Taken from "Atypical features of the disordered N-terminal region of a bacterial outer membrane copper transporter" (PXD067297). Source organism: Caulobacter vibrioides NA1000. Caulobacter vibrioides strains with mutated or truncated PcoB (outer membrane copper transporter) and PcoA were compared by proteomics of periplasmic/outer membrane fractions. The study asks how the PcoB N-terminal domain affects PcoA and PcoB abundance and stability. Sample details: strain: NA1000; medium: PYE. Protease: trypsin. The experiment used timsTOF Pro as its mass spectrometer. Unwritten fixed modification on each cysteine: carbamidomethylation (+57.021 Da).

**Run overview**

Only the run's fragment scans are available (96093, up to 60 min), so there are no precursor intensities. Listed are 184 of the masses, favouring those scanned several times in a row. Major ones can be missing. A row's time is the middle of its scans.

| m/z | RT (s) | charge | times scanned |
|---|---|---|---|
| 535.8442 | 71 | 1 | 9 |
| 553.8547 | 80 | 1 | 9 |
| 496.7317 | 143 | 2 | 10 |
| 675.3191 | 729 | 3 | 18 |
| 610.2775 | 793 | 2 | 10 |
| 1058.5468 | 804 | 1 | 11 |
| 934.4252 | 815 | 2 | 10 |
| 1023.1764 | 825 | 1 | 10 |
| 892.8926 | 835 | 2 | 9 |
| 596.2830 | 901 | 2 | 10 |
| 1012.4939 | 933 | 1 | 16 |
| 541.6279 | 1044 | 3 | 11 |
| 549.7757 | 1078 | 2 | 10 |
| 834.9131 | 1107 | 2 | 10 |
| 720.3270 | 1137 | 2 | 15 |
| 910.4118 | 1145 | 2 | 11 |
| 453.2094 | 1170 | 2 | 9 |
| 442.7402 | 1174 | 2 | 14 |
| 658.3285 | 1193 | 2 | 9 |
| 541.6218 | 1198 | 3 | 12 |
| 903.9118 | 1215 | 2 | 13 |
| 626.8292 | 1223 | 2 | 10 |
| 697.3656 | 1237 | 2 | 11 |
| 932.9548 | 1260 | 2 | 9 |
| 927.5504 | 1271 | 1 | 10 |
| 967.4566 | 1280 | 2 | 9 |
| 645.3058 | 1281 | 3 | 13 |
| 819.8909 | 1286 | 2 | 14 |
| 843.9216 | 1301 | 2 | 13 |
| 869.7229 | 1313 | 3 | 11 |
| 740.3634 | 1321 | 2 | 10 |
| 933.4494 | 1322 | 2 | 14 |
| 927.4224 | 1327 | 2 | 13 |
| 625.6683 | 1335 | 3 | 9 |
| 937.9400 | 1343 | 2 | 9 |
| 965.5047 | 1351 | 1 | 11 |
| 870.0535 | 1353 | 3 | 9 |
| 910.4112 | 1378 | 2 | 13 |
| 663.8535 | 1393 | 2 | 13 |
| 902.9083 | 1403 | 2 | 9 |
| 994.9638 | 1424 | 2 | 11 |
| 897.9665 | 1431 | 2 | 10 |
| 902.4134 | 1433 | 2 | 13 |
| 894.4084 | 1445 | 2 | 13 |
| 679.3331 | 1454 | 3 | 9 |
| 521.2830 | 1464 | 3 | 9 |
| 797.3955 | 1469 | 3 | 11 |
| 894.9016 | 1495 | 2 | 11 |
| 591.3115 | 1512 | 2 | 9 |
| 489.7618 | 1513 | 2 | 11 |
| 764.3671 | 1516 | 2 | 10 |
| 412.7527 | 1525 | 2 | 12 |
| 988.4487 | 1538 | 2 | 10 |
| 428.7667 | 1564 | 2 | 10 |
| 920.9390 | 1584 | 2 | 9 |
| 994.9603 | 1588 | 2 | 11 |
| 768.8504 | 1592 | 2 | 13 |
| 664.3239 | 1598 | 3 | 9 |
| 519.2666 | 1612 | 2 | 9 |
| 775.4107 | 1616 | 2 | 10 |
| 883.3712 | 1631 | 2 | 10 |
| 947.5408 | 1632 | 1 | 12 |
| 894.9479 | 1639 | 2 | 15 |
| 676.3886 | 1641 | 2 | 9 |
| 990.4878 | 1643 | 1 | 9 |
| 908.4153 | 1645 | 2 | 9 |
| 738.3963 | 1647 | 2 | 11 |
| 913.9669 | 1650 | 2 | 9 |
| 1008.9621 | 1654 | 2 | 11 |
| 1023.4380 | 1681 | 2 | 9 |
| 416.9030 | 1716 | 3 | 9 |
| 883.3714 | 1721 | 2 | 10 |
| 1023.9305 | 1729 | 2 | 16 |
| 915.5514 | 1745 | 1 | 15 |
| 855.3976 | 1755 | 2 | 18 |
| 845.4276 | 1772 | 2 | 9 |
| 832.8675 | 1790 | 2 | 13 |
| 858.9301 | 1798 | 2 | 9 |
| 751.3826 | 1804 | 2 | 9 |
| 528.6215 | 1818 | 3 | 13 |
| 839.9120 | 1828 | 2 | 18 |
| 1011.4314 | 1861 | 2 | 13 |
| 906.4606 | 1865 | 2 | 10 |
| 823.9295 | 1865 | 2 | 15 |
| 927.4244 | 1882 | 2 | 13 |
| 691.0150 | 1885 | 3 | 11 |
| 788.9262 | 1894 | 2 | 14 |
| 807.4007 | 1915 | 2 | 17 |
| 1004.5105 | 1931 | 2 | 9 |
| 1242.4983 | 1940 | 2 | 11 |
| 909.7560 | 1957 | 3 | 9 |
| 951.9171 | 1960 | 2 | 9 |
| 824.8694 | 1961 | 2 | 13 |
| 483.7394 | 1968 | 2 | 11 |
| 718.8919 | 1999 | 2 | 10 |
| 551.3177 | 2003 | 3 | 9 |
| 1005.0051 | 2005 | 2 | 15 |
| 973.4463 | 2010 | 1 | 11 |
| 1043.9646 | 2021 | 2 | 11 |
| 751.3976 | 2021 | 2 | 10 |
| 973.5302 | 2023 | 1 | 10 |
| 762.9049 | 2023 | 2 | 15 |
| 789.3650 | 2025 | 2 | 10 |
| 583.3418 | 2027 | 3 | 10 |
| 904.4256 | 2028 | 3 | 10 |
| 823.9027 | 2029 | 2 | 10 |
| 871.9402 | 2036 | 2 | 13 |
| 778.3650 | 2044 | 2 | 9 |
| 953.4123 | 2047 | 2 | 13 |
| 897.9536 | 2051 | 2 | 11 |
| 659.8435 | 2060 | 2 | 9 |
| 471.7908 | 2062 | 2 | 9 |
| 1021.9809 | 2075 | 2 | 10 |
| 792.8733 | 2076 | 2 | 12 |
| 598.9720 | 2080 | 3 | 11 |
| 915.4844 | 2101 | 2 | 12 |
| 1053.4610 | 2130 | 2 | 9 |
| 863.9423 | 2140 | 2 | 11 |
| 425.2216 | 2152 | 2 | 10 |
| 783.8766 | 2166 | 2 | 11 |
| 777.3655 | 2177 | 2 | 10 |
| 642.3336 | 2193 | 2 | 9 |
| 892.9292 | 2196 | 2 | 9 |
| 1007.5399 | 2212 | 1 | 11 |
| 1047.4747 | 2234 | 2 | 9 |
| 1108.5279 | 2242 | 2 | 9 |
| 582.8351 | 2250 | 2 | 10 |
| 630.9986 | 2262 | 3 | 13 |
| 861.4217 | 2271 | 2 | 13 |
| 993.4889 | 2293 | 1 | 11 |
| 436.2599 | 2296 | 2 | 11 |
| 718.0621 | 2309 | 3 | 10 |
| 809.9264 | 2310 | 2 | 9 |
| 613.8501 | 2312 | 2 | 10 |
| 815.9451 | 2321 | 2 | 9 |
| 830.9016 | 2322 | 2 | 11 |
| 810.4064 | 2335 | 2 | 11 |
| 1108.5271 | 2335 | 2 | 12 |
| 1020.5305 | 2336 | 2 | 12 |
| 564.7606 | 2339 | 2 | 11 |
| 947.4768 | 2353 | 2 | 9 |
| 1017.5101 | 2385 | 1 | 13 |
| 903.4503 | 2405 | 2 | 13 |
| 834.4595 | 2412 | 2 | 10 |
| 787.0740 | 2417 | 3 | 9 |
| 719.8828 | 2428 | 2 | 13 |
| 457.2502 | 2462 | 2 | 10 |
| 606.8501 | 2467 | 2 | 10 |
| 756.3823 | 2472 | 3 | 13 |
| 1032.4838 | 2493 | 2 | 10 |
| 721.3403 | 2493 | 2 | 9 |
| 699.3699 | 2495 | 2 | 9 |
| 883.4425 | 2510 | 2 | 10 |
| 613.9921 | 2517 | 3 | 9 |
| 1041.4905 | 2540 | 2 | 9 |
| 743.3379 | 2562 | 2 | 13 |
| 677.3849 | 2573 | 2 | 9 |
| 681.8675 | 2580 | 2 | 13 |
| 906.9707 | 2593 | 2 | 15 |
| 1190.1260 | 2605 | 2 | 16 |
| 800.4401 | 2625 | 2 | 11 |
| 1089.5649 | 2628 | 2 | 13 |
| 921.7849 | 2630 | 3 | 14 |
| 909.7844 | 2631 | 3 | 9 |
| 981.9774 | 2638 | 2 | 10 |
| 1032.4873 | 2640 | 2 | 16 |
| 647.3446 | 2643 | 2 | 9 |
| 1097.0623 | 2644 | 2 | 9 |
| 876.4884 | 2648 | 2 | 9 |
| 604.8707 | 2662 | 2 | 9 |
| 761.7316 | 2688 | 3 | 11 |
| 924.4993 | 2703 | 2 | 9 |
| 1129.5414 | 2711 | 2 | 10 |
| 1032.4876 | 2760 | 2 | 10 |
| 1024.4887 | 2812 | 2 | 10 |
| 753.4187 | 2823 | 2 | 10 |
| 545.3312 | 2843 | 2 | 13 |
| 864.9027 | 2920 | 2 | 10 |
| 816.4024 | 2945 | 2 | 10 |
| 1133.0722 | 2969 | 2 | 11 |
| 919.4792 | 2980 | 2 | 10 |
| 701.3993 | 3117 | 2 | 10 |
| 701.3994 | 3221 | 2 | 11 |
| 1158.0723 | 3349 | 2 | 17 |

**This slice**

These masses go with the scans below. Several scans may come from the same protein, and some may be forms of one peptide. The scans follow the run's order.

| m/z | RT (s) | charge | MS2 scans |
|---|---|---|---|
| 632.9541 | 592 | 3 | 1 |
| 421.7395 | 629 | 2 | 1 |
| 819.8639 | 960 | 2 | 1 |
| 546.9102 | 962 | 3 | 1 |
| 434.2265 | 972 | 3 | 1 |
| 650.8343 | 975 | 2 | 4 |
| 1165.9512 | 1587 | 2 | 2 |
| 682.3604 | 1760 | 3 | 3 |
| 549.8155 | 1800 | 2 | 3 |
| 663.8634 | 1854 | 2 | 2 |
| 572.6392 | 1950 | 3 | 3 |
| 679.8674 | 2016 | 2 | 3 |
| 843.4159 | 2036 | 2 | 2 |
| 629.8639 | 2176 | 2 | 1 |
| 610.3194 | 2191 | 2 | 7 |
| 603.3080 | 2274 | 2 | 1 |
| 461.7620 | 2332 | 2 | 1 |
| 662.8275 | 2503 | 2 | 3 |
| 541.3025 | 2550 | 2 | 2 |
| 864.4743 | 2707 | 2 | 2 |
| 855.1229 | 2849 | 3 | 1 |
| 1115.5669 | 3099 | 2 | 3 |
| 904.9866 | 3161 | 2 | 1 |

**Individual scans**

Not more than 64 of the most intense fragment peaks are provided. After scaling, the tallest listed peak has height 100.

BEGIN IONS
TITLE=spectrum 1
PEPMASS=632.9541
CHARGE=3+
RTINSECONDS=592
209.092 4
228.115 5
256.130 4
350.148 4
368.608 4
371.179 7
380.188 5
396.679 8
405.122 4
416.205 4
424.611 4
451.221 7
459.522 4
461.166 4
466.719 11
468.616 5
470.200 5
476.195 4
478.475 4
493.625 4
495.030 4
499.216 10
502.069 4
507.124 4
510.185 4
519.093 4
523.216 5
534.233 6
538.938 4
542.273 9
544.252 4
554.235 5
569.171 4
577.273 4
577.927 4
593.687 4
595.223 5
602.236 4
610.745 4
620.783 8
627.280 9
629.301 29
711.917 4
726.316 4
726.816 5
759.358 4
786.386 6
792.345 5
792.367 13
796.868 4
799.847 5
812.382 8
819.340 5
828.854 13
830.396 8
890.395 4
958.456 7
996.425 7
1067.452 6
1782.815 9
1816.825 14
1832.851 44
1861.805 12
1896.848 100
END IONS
Interpretation: NKGEQTTAAGM[+15.9949]YSETHR
Estimated probability: 99%
Alternative assignments: none
From: Bifunctional protein FolD (folD, B8H4A3)
Fragment matches:
b7-H2O++ 371.18
b7++ 380.19
y6++ 396.68
b9++ 451.22
y7++ 470.20
y9++ 534.23
y4+ 542.27
b11-H2O++ 544.25
prec-NH3+++ 627.28
y5+ 629.30
y13-NH3++ 726.32
y13-NH3++ isotope 726.82
b7+ 759.36
y6+ 792.37
b8-H2O+ 812.38
y15-NH3++ 819.34
b8+ 830.40
b10+ 958.46
y8+ 996.43
y9+ 1067.45
y16+ 1782.82
prec+ 1896.85

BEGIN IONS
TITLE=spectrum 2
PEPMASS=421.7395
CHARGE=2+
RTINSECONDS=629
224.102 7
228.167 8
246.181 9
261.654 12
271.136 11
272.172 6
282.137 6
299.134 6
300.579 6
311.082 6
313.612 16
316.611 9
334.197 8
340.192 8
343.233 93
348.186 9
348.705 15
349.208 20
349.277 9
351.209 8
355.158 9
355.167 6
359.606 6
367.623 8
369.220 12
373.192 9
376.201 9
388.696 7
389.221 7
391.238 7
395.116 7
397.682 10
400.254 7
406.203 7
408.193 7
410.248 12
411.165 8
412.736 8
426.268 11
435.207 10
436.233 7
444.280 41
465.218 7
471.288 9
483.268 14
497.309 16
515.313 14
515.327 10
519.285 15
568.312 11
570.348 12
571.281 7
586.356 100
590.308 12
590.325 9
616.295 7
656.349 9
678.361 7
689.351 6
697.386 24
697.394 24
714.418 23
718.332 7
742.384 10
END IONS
Interpretation: GAQAATPVK
Estimated probability: 99%
Alternative assignments: none
From: D-alanyl-D-alanine serine-type carboxypeptidase CrbA (crbA, A0A0H3C8K5)
Fragment matches:
y2+ 246.18
y3+ 343.23
y7-H2O++ 348.71
prec-H2O++ 412.74
y4-H2O+ 426.27
y4+ 444.28
y5-H2O+ 497.31
y5+ 515.31
y6+ 586.36
b8-H2O+ 678.36
y7-NH3+ 697.39
y7+ 714.42

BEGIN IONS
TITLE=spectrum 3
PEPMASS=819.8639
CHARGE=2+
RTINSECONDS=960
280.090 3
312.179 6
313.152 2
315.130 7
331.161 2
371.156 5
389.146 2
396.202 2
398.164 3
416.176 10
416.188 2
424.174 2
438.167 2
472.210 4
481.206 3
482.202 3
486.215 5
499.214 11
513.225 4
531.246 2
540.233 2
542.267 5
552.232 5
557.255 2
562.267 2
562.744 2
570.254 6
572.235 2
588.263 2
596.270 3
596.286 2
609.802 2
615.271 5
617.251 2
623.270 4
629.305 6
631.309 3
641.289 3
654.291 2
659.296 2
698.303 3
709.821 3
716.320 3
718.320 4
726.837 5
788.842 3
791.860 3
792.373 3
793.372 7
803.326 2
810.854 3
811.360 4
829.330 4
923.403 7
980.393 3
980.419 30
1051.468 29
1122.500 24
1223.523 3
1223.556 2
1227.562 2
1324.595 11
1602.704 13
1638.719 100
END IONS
Compared with scan 1, this peptide measures about 258.13 Da lighter. Shared peaks include that scan's y4+, y5+ and y6+.
Interpretation: GEQTTAAGMYSETHR
Estimated probability: 99%
Alternative assignments: none
From: Bifunctional protein FolD (folD, B8H4A3)
Fragment matches:
y2+ 312.18
int. QTT-H2O 313.15
b3+ 315.13
int. QTT 331.16
y3-NH3+ 396.20
b4-H2O+ 398.16
b4+ 416.18
y8-NH3++ 482.20
b5-H2O+ 499.21
y4+ 542.27
b6-H2O+ 570.25
b6+ 588.26
y5+ 629.31
a7+ 631.31
b7-H2O+ 641.29
y12-NH3++ 654.29
b7+ 659.30
b8-H2O+ 698.30
b8+ 716.32
y13-NH3++ 718.32
y13++ 726.84
y6+ 792.37
prec-H2O++ 810.85
prec-NH3++ 811.36
y7+ 923.40
y8+ 980.42
y9+ 1051.47
y10+ 1122.50
y11+ 1223.56
y12+ 1324.60
prec+ 1638.72

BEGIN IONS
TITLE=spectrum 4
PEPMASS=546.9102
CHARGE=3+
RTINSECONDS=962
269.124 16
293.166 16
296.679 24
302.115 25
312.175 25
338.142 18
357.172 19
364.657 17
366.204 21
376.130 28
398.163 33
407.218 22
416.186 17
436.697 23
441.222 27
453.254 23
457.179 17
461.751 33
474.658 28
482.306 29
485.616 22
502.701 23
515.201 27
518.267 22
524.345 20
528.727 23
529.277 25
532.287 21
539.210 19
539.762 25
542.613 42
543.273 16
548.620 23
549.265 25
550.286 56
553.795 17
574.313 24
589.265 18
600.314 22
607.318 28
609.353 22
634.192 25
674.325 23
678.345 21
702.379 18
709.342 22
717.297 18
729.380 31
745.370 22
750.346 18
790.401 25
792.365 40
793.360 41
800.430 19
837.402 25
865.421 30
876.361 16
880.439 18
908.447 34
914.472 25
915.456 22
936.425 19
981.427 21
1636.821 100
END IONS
The same neutral mass as scan 3, at another charge and at about the same time. The peaks in common include scan 3's b4+, y2+ and y6+.
Interpretation: GEQTTAAGMYSETHR
Estimated probability: 60%
Alternative assignments: other [40%]
From: Bifunctional protein FolD (folD, B8H4A3), if the peptide is right
Fragment matches:
y2+ 312.18
b4-H2O+ 398.16
b4+ 416.19
y6+ 792.37

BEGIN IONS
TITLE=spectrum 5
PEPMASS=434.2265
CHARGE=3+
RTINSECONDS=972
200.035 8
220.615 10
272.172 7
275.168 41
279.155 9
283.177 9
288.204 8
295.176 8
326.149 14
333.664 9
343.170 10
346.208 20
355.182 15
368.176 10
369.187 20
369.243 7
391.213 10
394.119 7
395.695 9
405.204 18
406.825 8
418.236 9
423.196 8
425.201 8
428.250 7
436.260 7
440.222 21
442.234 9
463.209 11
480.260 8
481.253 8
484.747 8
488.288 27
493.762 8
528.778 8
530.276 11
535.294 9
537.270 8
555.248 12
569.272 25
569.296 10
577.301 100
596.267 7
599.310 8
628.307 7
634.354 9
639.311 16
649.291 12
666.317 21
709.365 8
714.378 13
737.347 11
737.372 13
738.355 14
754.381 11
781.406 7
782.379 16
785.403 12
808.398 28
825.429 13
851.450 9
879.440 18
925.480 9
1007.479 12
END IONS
Interpretation: FPARDPEAAAAGK
Estimated probability: 99%
Alternative assignments: none
From: Bifunctional protein FolD (folD, B8H4A3)
Fragment matches:
y3+ 275.17
int. ARD 343.17
y4+ 346.21
int. RDP 369.19
int. PARD 440.22
y10-NH3++ 484.75
y6+ 488.29
y11++ 528.78
b12-NH3++ 569.27
y12++ 577.30
y7-H2O+ 599.31
int. PARDPE 666.32
y8+ 714.38

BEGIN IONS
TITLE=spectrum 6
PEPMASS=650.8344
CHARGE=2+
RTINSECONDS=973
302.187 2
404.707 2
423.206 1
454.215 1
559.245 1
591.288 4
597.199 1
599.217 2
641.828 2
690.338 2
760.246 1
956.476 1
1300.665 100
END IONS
Interpretation: FPARDPEAAAAGK
Estimated probability: 60%
Alternative assignments: other [40%]
From: Bifunctional protein FolD (folD, B8H4A3), if the peptide is right
Fragment matches:
prec-H2O++ 641.83
prec+ 1300.67

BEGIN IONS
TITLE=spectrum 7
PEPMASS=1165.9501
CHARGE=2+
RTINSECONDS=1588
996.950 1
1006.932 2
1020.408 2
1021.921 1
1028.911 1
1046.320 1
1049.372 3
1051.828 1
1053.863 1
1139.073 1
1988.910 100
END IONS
Interpretation: no confident match

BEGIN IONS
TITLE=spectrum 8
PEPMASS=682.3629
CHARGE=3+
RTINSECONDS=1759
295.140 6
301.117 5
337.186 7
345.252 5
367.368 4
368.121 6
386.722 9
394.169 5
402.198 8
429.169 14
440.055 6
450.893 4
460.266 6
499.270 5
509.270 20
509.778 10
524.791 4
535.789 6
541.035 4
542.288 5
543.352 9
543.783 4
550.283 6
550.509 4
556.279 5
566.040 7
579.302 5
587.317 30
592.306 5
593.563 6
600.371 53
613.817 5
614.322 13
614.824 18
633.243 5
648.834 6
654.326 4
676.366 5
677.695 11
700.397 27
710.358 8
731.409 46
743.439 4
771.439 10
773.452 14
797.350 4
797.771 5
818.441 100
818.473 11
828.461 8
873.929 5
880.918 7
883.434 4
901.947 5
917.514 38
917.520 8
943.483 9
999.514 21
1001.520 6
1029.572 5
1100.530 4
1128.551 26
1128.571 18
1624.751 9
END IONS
Interpretation: KNGSTVIAGDGQVSMGPTVVK
Estimated probability: 99%
Alternative assignments: none
From: ATP-dependent protease subunit HslV (hslV, Q9A239)
Fragment matches:
int. DGQ 301.12
y3+ 345.25
y5+ 543.35
b12-NH3++ 556.28
b6+ 587.32
y6+ 600.37
b13++ 614.32
b13++ isotope 614.82
b14-H2O++ 648.83
prec-H2O+++ 676.37
b7+ 700.40
y7+ 731.41
a8+ 743.44
b8+ 771.44
y8+ 818.44
b9+ 828.46
y9+ 917.51
b10+ 943.48
b12+ 1128.57

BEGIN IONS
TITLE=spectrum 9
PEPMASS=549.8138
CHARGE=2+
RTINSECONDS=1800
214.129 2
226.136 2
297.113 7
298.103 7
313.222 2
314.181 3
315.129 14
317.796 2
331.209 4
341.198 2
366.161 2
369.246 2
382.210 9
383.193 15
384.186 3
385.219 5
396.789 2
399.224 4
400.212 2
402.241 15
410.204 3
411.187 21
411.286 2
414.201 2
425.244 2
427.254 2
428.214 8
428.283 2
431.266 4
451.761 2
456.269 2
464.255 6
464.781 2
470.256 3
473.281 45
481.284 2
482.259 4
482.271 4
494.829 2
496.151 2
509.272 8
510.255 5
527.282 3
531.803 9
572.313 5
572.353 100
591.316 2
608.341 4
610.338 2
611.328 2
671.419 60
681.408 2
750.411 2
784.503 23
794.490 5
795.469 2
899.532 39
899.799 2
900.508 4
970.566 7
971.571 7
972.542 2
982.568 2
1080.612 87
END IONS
Interpretation: QADIVVAAVGR
Estimated probability: 99%
Alternative assignments: none
From: Bifunctional protein FolD (folD, B8H4A3)
Fragment matches:
y2-H2O+ 214.13
b3-NH3+ 298.10
y3-NH3+ 314.18
b3+ 315.13
y3+ 331.21
y4-NH3+ 385.22
int. ADIV 399.22
b4-H2O+ 410.20
b4-NH3+ 411.19
int. DIVV 427.25
b4+ 428.21
y5+ 473.28
b5-H2O+ 509.27
b5-NH3+ 510.26
b5+ 527.28
y6+ 572.35
b6-H2O+ 608.34
y7+ 671.42
b8-H2O+ 750.41
y8+ 784.50
y9+ 899.53
y10+ 970.57
y10+ isotope 971.57

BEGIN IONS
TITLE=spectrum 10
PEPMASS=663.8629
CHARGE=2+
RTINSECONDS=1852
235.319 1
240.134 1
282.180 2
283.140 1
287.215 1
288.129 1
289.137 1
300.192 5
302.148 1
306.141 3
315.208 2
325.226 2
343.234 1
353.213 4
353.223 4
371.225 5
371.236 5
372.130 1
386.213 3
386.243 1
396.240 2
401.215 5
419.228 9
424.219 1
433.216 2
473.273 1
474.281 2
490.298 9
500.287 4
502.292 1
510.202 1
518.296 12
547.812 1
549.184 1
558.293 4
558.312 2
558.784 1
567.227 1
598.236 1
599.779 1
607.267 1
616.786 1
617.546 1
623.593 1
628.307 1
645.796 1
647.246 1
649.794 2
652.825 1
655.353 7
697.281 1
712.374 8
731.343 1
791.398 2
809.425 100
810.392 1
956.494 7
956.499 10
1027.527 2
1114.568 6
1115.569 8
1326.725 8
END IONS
Interpretation: LVSAFPGPATPNR
Estimated probability: 99%
Alternative assignments: none
From: Homogentisate 1,2-dioxygenase (hmgA, B8H072)
Fragment matches:
b3-H2O+ 282.18
b3+ 300.19
int. FPG 302.15
a4+ 343.23
b4-H2O+ 353.22
b4+ 371.23
y3+ 386.21
int. PGPAT 424.22
b5-H2O+ 500.29
b5+ 518.30
y5+ 558.29
y6+ 655.35
y7+ 712.37
y8+ 809.43
y9+ 956.49
y10+ 1027.53
y11+ 1114.57
y11+ isotope 1115.57

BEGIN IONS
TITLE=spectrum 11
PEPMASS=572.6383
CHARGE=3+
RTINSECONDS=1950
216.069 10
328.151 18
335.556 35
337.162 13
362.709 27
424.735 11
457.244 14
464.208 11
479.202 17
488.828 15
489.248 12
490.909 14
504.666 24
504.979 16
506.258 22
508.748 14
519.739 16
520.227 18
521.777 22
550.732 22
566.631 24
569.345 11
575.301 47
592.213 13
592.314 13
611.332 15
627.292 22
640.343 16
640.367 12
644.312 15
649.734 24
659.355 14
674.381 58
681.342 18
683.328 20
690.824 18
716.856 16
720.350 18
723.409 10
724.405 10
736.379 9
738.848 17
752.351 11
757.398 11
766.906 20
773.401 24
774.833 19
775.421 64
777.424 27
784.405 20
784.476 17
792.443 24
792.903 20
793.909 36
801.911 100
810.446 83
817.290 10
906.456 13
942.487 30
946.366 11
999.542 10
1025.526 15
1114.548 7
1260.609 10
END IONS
Interpretation: IGLRPGESMTVDEAIK
Estimated probability: 99%
Alternative assignments: none
From: D-alanyl-D-alanine serine-type carboxypeptidase CrbA (crbA, A0A0H3C8K5)
Fragment matches:
b10++ 521.78
prec-H2O+++ 566.63
y5+ 575.30
y6+ 674.38
y13++ 716.86
b14-NH3++ 720.35
b7+ 723.41
y7-H2O+ 757.40
y14++ 773.40
y7+ 775.42
b8-H2O+ 792.44
y15-H2O++ 792.90
y15++ 801.91
b8+ 810.45
y8+ 906.46
b10-NH3+ 1025.53

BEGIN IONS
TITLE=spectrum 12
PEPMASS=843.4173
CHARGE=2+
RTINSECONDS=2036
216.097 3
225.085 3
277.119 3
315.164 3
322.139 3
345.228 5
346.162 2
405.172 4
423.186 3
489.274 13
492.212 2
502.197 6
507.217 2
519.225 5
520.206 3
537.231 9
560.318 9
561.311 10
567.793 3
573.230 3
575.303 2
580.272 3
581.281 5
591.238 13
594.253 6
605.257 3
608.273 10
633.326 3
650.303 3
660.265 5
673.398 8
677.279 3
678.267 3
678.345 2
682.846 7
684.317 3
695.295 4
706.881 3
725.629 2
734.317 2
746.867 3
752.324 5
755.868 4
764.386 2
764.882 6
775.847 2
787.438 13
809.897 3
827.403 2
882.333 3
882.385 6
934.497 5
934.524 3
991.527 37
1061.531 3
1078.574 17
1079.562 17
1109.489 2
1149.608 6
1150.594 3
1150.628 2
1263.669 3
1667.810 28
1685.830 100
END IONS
Interpretation: TGYTNASGFNLAGSAVR
Estimated probability: 99%
Alternative assignments: none
From: D-alanyl-D-alanine serine-type carboxypeptidase CrbA (crbA, A0A0H3C8K5)
Fragment matches:
int. TN 216.10
int. GSAV 315.16
b3+ 322.14
y3+ 345.23
b4-H2O+ 405.17
b4+ 423.19
y5+ 489.27
b5-H2O+ 519.23
b5-NH3+ 520.21
b5+ 537.23
y6+ 560.32
y12++ 575.30
a6+ 580.27
b6-NH3+ 591.24
b6+ 608.27
y7+ 673.40
b7-H2O+ 677.28
b7-NH3+ 678.27
y14++ 682.85
b7+ 695.30
b8-H2O+ 734.32
b8+ 752.32
y15-NH3++ 755.87
y15++ 764.39
y8+ 787.44
y9+ 934.50
y10+ 991.53
y11-NH3+ 1061.53
y11+ 1078.57
b11-NH3+ 1109.49
y12+ 1149.61
y13+ 1263.67
prec+ 1685.83

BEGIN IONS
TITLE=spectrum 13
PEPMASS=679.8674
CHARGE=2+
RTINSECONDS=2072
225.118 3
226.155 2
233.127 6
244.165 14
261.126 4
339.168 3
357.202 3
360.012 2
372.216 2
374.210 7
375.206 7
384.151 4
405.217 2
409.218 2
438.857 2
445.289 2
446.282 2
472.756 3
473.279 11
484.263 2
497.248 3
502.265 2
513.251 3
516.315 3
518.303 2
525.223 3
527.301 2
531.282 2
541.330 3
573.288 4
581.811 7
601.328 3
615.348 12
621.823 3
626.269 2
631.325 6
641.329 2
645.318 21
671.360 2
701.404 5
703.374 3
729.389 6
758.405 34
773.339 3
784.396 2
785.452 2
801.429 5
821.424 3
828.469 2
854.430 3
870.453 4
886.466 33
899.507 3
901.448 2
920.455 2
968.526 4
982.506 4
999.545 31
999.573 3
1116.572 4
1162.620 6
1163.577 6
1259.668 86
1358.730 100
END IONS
Interpretation: VPYLQLNASEPK
Estimated probability: 99%
Alternative assignments: none
From: D-alanyl-D-alanine serine-type carboxypeptidase CrbA (crbA, A0A0H3C8K5)
Fragment matches:
y2-H2O+ 226.16
int. PY-CO 233.13
y2+ 244.17
int. PY 261.13
int. PYL 374.21
int. YLQ 405.22
b4+ 473.28
int. PYLQ 502.27
int. YLQL 518.30
y5+ 531.28
y10-NH3++ 573.29
y10++ 581.81
b5+ 601.33
int. PYLQL 615.35
y11-NH3++ 621.82
y6+ 645.32
prec-NH3++ 671.36
y7+ 758.41
b7+ 828.47
y8+ 886.47
b8+ 899.51
b9-H2O+ 968.53
y9-NH3+ 982.51
y9+ 999.55
y10+ 1162.62
y11+ 1259.67
prec+ 1358.73

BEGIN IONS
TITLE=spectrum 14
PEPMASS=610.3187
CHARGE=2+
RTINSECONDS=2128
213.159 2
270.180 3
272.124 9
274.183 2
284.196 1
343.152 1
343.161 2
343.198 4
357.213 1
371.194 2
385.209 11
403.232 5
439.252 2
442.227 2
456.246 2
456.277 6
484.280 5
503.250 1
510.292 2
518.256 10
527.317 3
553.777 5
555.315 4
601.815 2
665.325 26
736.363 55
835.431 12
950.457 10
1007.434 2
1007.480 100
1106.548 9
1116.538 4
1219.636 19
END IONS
Interpretation: LVGDVAFDEVR
Estimated probability: 99%
Alternative assignments: none
From: Bifunctional protein FolD (folD, B8H4A3)
Fragment matches:
b2+ 213.16
b3+ 270.18
int. VGD 272.12
int. GDVA 343.16
a4+ 357.21
int. VGDV 371.19
b4+ 385.21
y3+ 403.23
b5+ 484.28
y4+ 518.26
a6+ 527.32
y10++ 553.78
b6+ 555.32
y5+ 665.33
y6+ 736.36
y7+ 835.43
y8+ 950.46
y9+ 1007.48
y10+ 1106.55
prec+ 1219.64

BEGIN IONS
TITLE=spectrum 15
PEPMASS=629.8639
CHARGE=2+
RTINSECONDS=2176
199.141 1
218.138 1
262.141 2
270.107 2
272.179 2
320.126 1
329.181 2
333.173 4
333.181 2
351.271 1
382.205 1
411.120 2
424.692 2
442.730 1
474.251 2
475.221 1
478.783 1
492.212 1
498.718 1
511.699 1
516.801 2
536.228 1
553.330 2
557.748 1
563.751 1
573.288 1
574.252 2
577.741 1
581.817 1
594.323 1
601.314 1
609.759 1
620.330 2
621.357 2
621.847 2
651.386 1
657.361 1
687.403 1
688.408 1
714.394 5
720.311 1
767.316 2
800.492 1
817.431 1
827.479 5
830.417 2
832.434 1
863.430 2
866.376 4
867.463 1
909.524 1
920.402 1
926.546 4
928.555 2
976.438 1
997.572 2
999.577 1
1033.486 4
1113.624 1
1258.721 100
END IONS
Interpretation: RLEAMLLVADK
Estimated probability: 90%
Alternative assignments: none
From: ATP-dependent protease subunit HslV (hslV, Q9A239)
Fragment matches:
y2+ 262.14
y3+ 333.17
b3-NH3+ 382.21
b5+ 601.31
prec-NH3++ 621.36
b6+ 714.39
b7+ 827.48
b8-NH3+ 909.52
b8+ 926.55
b9+ 997.57
prec+ 1258.72

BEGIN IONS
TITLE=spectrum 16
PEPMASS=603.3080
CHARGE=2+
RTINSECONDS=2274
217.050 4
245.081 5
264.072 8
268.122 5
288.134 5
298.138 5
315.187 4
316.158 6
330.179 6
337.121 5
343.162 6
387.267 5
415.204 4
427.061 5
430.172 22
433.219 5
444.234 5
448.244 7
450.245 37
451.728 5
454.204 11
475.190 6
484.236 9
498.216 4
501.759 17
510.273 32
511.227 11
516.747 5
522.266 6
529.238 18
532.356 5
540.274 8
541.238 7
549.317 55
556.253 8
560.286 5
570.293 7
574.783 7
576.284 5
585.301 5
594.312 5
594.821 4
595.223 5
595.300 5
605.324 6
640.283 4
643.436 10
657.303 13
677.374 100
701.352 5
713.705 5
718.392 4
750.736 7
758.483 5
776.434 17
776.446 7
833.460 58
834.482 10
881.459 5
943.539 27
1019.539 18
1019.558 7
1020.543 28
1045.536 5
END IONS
Interpretation: GEWGVQVGAFR
Estimated probability: 99%
Alternative assignments: none
From: D-alanyl-D-alanine serine-type carboxypeptidase CrbA (crbA, A0A0H3C8K5)
Fragment matches:
b4+ 430.17
y4-NH3+ 433.22
y4+ 450.25
y9-NH3++ 501.76
y9++ 510.27
b5-H2O+ 511.23
b5+ 529.24
y5+ 549.32
b6-NH3+ 640.28
b6+ 657.30
y6+ 677.37
y7+ 776.45
y8+ 833.46
y9+ 1019.54

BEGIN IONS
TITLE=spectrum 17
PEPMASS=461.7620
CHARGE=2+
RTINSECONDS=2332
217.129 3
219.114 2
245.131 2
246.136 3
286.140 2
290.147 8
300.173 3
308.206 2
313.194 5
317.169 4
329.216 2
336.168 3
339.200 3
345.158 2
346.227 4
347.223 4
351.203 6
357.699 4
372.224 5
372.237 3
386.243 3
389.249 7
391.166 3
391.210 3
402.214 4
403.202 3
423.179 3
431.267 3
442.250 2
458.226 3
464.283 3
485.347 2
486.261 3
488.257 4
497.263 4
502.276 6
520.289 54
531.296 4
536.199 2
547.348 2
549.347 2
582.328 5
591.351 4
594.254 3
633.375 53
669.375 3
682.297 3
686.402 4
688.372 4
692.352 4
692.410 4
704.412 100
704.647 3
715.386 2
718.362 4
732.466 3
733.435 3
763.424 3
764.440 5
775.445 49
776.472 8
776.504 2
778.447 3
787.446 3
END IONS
Interpretation: FAALMTLR
Estimated probability: 99%
Alternative assignments: none
From: D-alanyl-D-alanine serine-type carboxypeptidase CrbA (crbA, A0A0H3C8K5)
Fragment matches:
b2+ 219.11
int. LM 245.13
b3+ 290.15
y3-NH3+ 372.22
y3+ 389.25
y4-H2O+ 502.28
y4+ 520.29
y5+ 633.38
y6-H2O+ 686.40
y6+ 704.41
y7+ 775.45

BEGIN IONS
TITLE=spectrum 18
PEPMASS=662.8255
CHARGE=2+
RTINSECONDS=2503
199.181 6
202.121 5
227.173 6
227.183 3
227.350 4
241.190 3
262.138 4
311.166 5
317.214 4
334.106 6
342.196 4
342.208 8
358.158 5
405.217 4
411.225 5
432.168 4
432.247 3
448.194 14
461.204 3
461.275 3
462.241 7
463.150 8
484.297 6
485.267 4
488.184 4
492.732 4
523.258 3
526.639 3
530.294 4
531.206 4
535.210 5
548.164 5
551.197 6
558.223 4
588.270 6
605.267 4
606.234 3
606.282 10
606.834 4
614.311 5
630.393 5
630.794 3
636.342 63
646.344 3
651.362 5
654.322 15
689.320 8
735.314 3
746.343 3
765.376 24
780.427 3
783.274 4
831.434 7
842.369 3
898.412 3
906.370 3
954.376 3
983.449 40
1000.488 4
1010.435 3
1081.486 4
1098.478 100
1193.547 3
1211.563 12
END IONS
Interpretation: LLDSMEGFDGLK
Estimated probability: 99%
Alternative assignments: none
From: D-alanyl-D-alanine serine-type carboxypeptidase CrbA (crbA, A0A0H3C8K5)
Fragment matches:
a2+ 199.18
b2+ 227.17
y3+ 317.21
int. DSM 334.11
b3+ 342.21
b4-H2O+ 411.23
y4+ 432.25
int. DSME 463.15
y11++ 606.28
y6+ 636.34
prec-NH3++ 654.32
b6+ 689.32
b7+ 746.34
y7+ 765.38
y9+ 983.45
y10+ 1098.48
y11-H2O+ 1193.55
y11+ 1211.56

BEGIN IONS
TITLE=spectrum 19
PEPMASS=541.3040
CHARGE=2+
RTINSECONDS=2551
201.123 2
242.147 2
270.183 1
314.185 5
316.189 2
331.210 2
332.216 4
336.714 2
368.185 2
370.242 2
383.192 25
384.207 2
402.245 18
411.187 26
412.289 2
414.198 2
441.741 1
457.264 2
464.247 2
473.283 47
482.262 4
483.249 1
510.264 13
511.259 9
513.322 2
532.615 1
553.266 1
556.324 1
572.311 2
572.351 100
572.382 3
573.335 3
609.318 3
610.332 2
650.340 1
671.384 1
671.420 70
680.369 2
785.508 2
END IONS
Compared with scan 9, this peptide measures about 17.02 Da lighter. Shared peaks include scan 9's y3+, y5+, y6+ and y7+. Shifted by that mass: scan 9's b4+ to 411.19.
Interpretation: [-17.0265]-QADIVVAAVGR
Estimated probability: 99%
Alternative assignments: none
From: Bifunctional protein FolD (folD, B8H4A3)
Fragment matches:
int. VAA 242.15
int. VVA 270.18
y3-NH3+ 314.19
y3+ 331.21
a4+ 383.19
y4+ 402.25
b4+ 411.19
y5+ 473.28
y6+ 572.35
b6+ 609.32
y7+ 671.42

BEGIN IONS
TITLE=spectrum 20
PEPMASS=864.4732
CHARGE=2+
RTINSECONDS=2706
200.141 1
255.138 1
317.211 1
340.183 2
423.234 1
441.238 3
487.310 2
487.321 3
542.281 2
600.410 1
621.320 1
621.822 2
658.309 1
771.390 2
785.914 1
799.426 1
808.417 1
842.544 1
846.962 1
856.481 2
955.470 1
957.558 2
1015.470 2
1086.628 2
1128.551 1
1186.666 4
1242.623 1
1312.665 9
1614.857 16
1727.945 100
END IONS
Interpretation: LPETTTQDELLAVVAK
Estimated probability: 99%
Alternative assignments: none
From: Bifunctional protein FolD (folD, B8H4A3)
Fragment matches:
y2-H2O+ 200.14
b3+ 340.18
b4+ 441.24
y5+ 487.32
b5+ 542.28
y6+ 600.41
int. PETTTQ 658.31
b7+ 771.39
y15-NH3++ 799.43
y8+ 842.54
y9+ 957.56
b9+ 1015.47
b10+ 1128.55
y11+ 1186.67
b12+ 1312.67
y15+ 1614.86
prec+ 1727.95

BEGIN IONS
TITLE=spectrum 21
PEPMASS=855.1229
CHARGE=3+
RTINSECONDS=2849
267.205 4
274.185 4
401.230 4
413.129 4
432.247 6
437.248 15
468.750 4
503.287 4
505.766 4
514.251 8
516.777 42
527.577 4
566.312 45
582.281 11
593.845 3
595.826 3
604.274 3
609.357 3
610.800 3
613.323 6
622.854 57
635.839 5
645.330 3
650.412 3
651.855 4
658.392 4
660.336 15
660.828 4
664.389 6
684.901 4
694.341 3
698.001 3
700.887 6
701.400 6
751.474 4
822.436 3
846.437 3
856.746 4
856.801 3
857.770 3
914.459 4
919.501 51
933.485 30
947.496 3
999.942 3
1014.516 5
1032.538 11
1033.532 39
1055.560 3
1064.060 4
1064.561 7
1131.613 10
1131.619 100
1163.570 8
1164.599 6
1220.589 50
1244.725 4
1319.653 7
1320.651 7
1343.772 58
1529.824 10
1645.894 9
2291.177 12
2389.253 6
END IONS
Interpretation: AEHGVTPGLAVVLVGEDPASQVYVR
Estimated probability: 99%
Alternative assignments: none
From: Bifunctional protein FolD (folD, B8H4A3)
Fragment matches:
y2+ 274.19
y3+ 437.25
b11++ 516.78
b12++ 566.31
y10++ 582.28
y11++ 610.80
b13++ 622.85
y12++ 660.34
y5+ 664.39
b15++ 700.89
y7+ 822.44
y8+ 919.50
b10+ 933.49
b21++ 1014.52
b11+ 1032.54
b22-NH3++ 1055.56
b22++ 1064.06
b22++ isotope 1064.56
b12+ 1131.61
y10+ 1163.57
y11+ 1220.59
y12+ 1319.65
y12+ isotope 1320.65
b14+ 1343.77
b16+ 1529.82
b24+ 2389.25

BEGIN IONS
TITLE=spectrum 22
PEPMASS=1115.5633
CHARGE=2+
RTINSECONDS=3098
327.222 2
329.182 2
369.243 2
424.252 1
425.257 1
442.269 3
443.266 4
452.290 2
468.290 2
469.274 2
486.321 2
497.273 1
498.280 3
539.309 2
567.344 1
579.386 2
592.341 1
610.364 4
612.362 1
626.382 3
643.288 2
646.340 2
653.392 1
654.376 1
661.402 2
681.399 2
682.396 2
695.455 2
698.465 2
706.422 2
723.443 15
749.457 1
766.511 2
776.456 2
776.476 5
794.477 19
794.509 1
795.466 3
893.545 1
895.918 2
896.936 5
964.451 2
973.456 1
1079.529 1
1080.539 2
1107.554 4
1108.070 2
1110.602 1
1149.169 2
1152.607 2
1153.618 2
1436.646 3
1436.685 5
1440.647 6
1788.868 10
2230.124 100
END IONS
Interpretation: LASGLPALAPCTPTGCMMLIR
Estimated probability: 90%
Alternative assignments: none
From: Bifunctional protein FolD (folD, B8H4A3)
Fragment matches:
b4+ 329.18
b5-H2O+ 424.25
b5+ 442.27
b6+ 539.31
b7-H2O+ 592.34
b7+ 610.36
y5-NH3+ 646.34
b8+ 723.44
b9-H2O+ 776.48
b9+ 794.48
y8-NH3+ 964.45
b12+ 1152.61
b12+ isotope 1153.62
y12+ 1436.65
y16+ 1788.87
prec+ 2230.12

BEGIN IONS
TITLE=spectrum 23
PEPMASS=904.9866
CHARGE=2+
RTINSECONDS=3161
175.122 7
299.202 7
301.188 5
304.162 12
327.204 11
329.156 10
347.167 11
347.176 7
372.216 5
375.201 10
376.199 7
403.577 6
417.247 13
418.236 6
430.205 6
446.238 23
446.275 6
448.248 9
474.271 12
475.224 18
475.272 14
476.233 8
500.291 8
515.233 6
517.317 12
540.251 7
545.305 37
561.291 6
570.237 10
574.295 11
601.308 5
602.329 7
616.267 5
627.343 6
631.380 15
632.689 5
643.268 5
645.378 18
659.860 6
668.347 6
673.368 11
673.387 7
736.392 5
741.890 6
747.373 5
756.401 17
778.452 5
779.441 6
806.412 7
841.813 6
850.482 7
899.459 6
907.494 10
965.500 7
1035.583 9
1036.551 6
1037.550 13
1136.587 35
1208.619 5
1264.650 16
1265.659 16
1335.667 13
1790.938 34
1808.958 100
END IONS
Interpretation: VVAGFAGATADAFTLIER
Estimated probability: 90%
Alternative assignments: none
From: ATP-dependent protease subunit HslV (hslV, Q9A239)
Fragment matches:
y1+ 175.12
y2+ 304.16
b4+ 327.20
int. VAGF 375.20
y3+ 417.25
a5+ 446.28
b5+ 474.27
a6+ 517.32
b6+ 545.31
b7+ 602.33
y5+ 631.38
y13++ 668.35
b8+ 673.37
y14++ 741.89
b9-H2O+ 756.40
y6+ 778.45
y10+ 1136.59
y12+ 1264.65
y12+ isotope 1265.66
y13+ 1335.67
prec+ 1808.96

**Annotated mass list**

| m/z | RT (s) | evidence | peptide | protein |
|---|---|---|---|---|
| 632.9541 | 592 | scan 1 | NKGEQTTAAGM[+15.9949]YSETHR | folD |
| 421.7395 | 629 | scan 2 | GAQAATPVK | crbA |
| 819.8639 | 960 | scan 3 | GEQTTAAGMYSETHR | folD |
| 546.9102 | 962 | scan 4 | GEQTTAAGMYSETHR (uncertain) | folD, if the peptide is right |
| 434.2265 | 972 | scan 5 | FPARDPEAAAAGK | folD |
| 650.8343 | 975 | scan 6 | FPARDPEAAAAGK (uncertain) | folD, if the peptide is right |
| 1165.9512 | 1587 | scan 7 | unassigned | - |
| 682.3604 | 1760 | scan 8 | KNGSTVIAGDGQVSMGPTVVK | hslV |
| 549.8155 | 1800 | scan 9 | QADIVVAAVGR | folD |
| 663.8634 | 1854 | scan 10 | LVSAFPGPATPNR | hmgA |
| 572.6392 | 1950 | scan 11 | IGLRPGESMTVDEAIK | crbA |
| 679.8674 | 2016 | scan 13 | VPYLQLNASEPK | crbA |
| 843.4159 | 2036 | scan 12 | TGYTNASGFNLAGSAVR | crbA |
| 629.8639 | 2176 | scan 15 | RLEAMLLVADK | hslV |
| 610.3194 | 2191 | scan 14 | LVGDVAFDEVR | folD |
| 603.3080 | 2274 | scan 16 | GEWGVQVGAFR | crbA |
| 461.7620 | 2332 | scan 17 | FAALMTLR | crbA |
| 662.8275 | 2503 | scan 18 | LLDSMEGFDGLK | crbA |
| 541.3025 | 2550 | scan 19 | [-17.0265]-QADIVVAAVGR | folD |
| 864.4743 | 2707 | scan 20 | LPETTTQDELLAVVAK | folD |
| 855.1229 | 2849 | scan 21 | AEHGVTPGLAVVLVGEDPASQVYVR | folD |
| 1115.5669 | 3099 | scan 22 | LASGLPALAPCTPTGCMMLIR | folD |
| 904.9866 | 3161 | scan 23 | VVAGFAGATADAFTLIER | hslV |

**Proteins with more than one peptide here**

- Scans 1, 3, 5, 9, 14, 19, 20, 21 and 22: 8 peptides of Bifunctional protein FolD (folD, B8H4A3). These scans cover residues 29-86, 132-152, 203-213, 236-248 and 251-261 of its 297 residues. Scans 4 and 6 may belong here too.
- Scans 2, 11, 12, 13, 16, 17 and 18: 7 peptides of D-alanyl-D-alanine serine-type carboxypeptidase CrbA (crbA, A0A0H3C8K5). These scans cover residues 51-62, 128-143, 168-175, 240-268, 361-369 and 376-386 of its 451 residues.
- Scans 8, 15 and 23: 3 peptides of ATP-dependent protease subunit HslV (hslV, Q9A239). These scans cover residues 21-41, 55-72 and 103-113 of its 188 residues.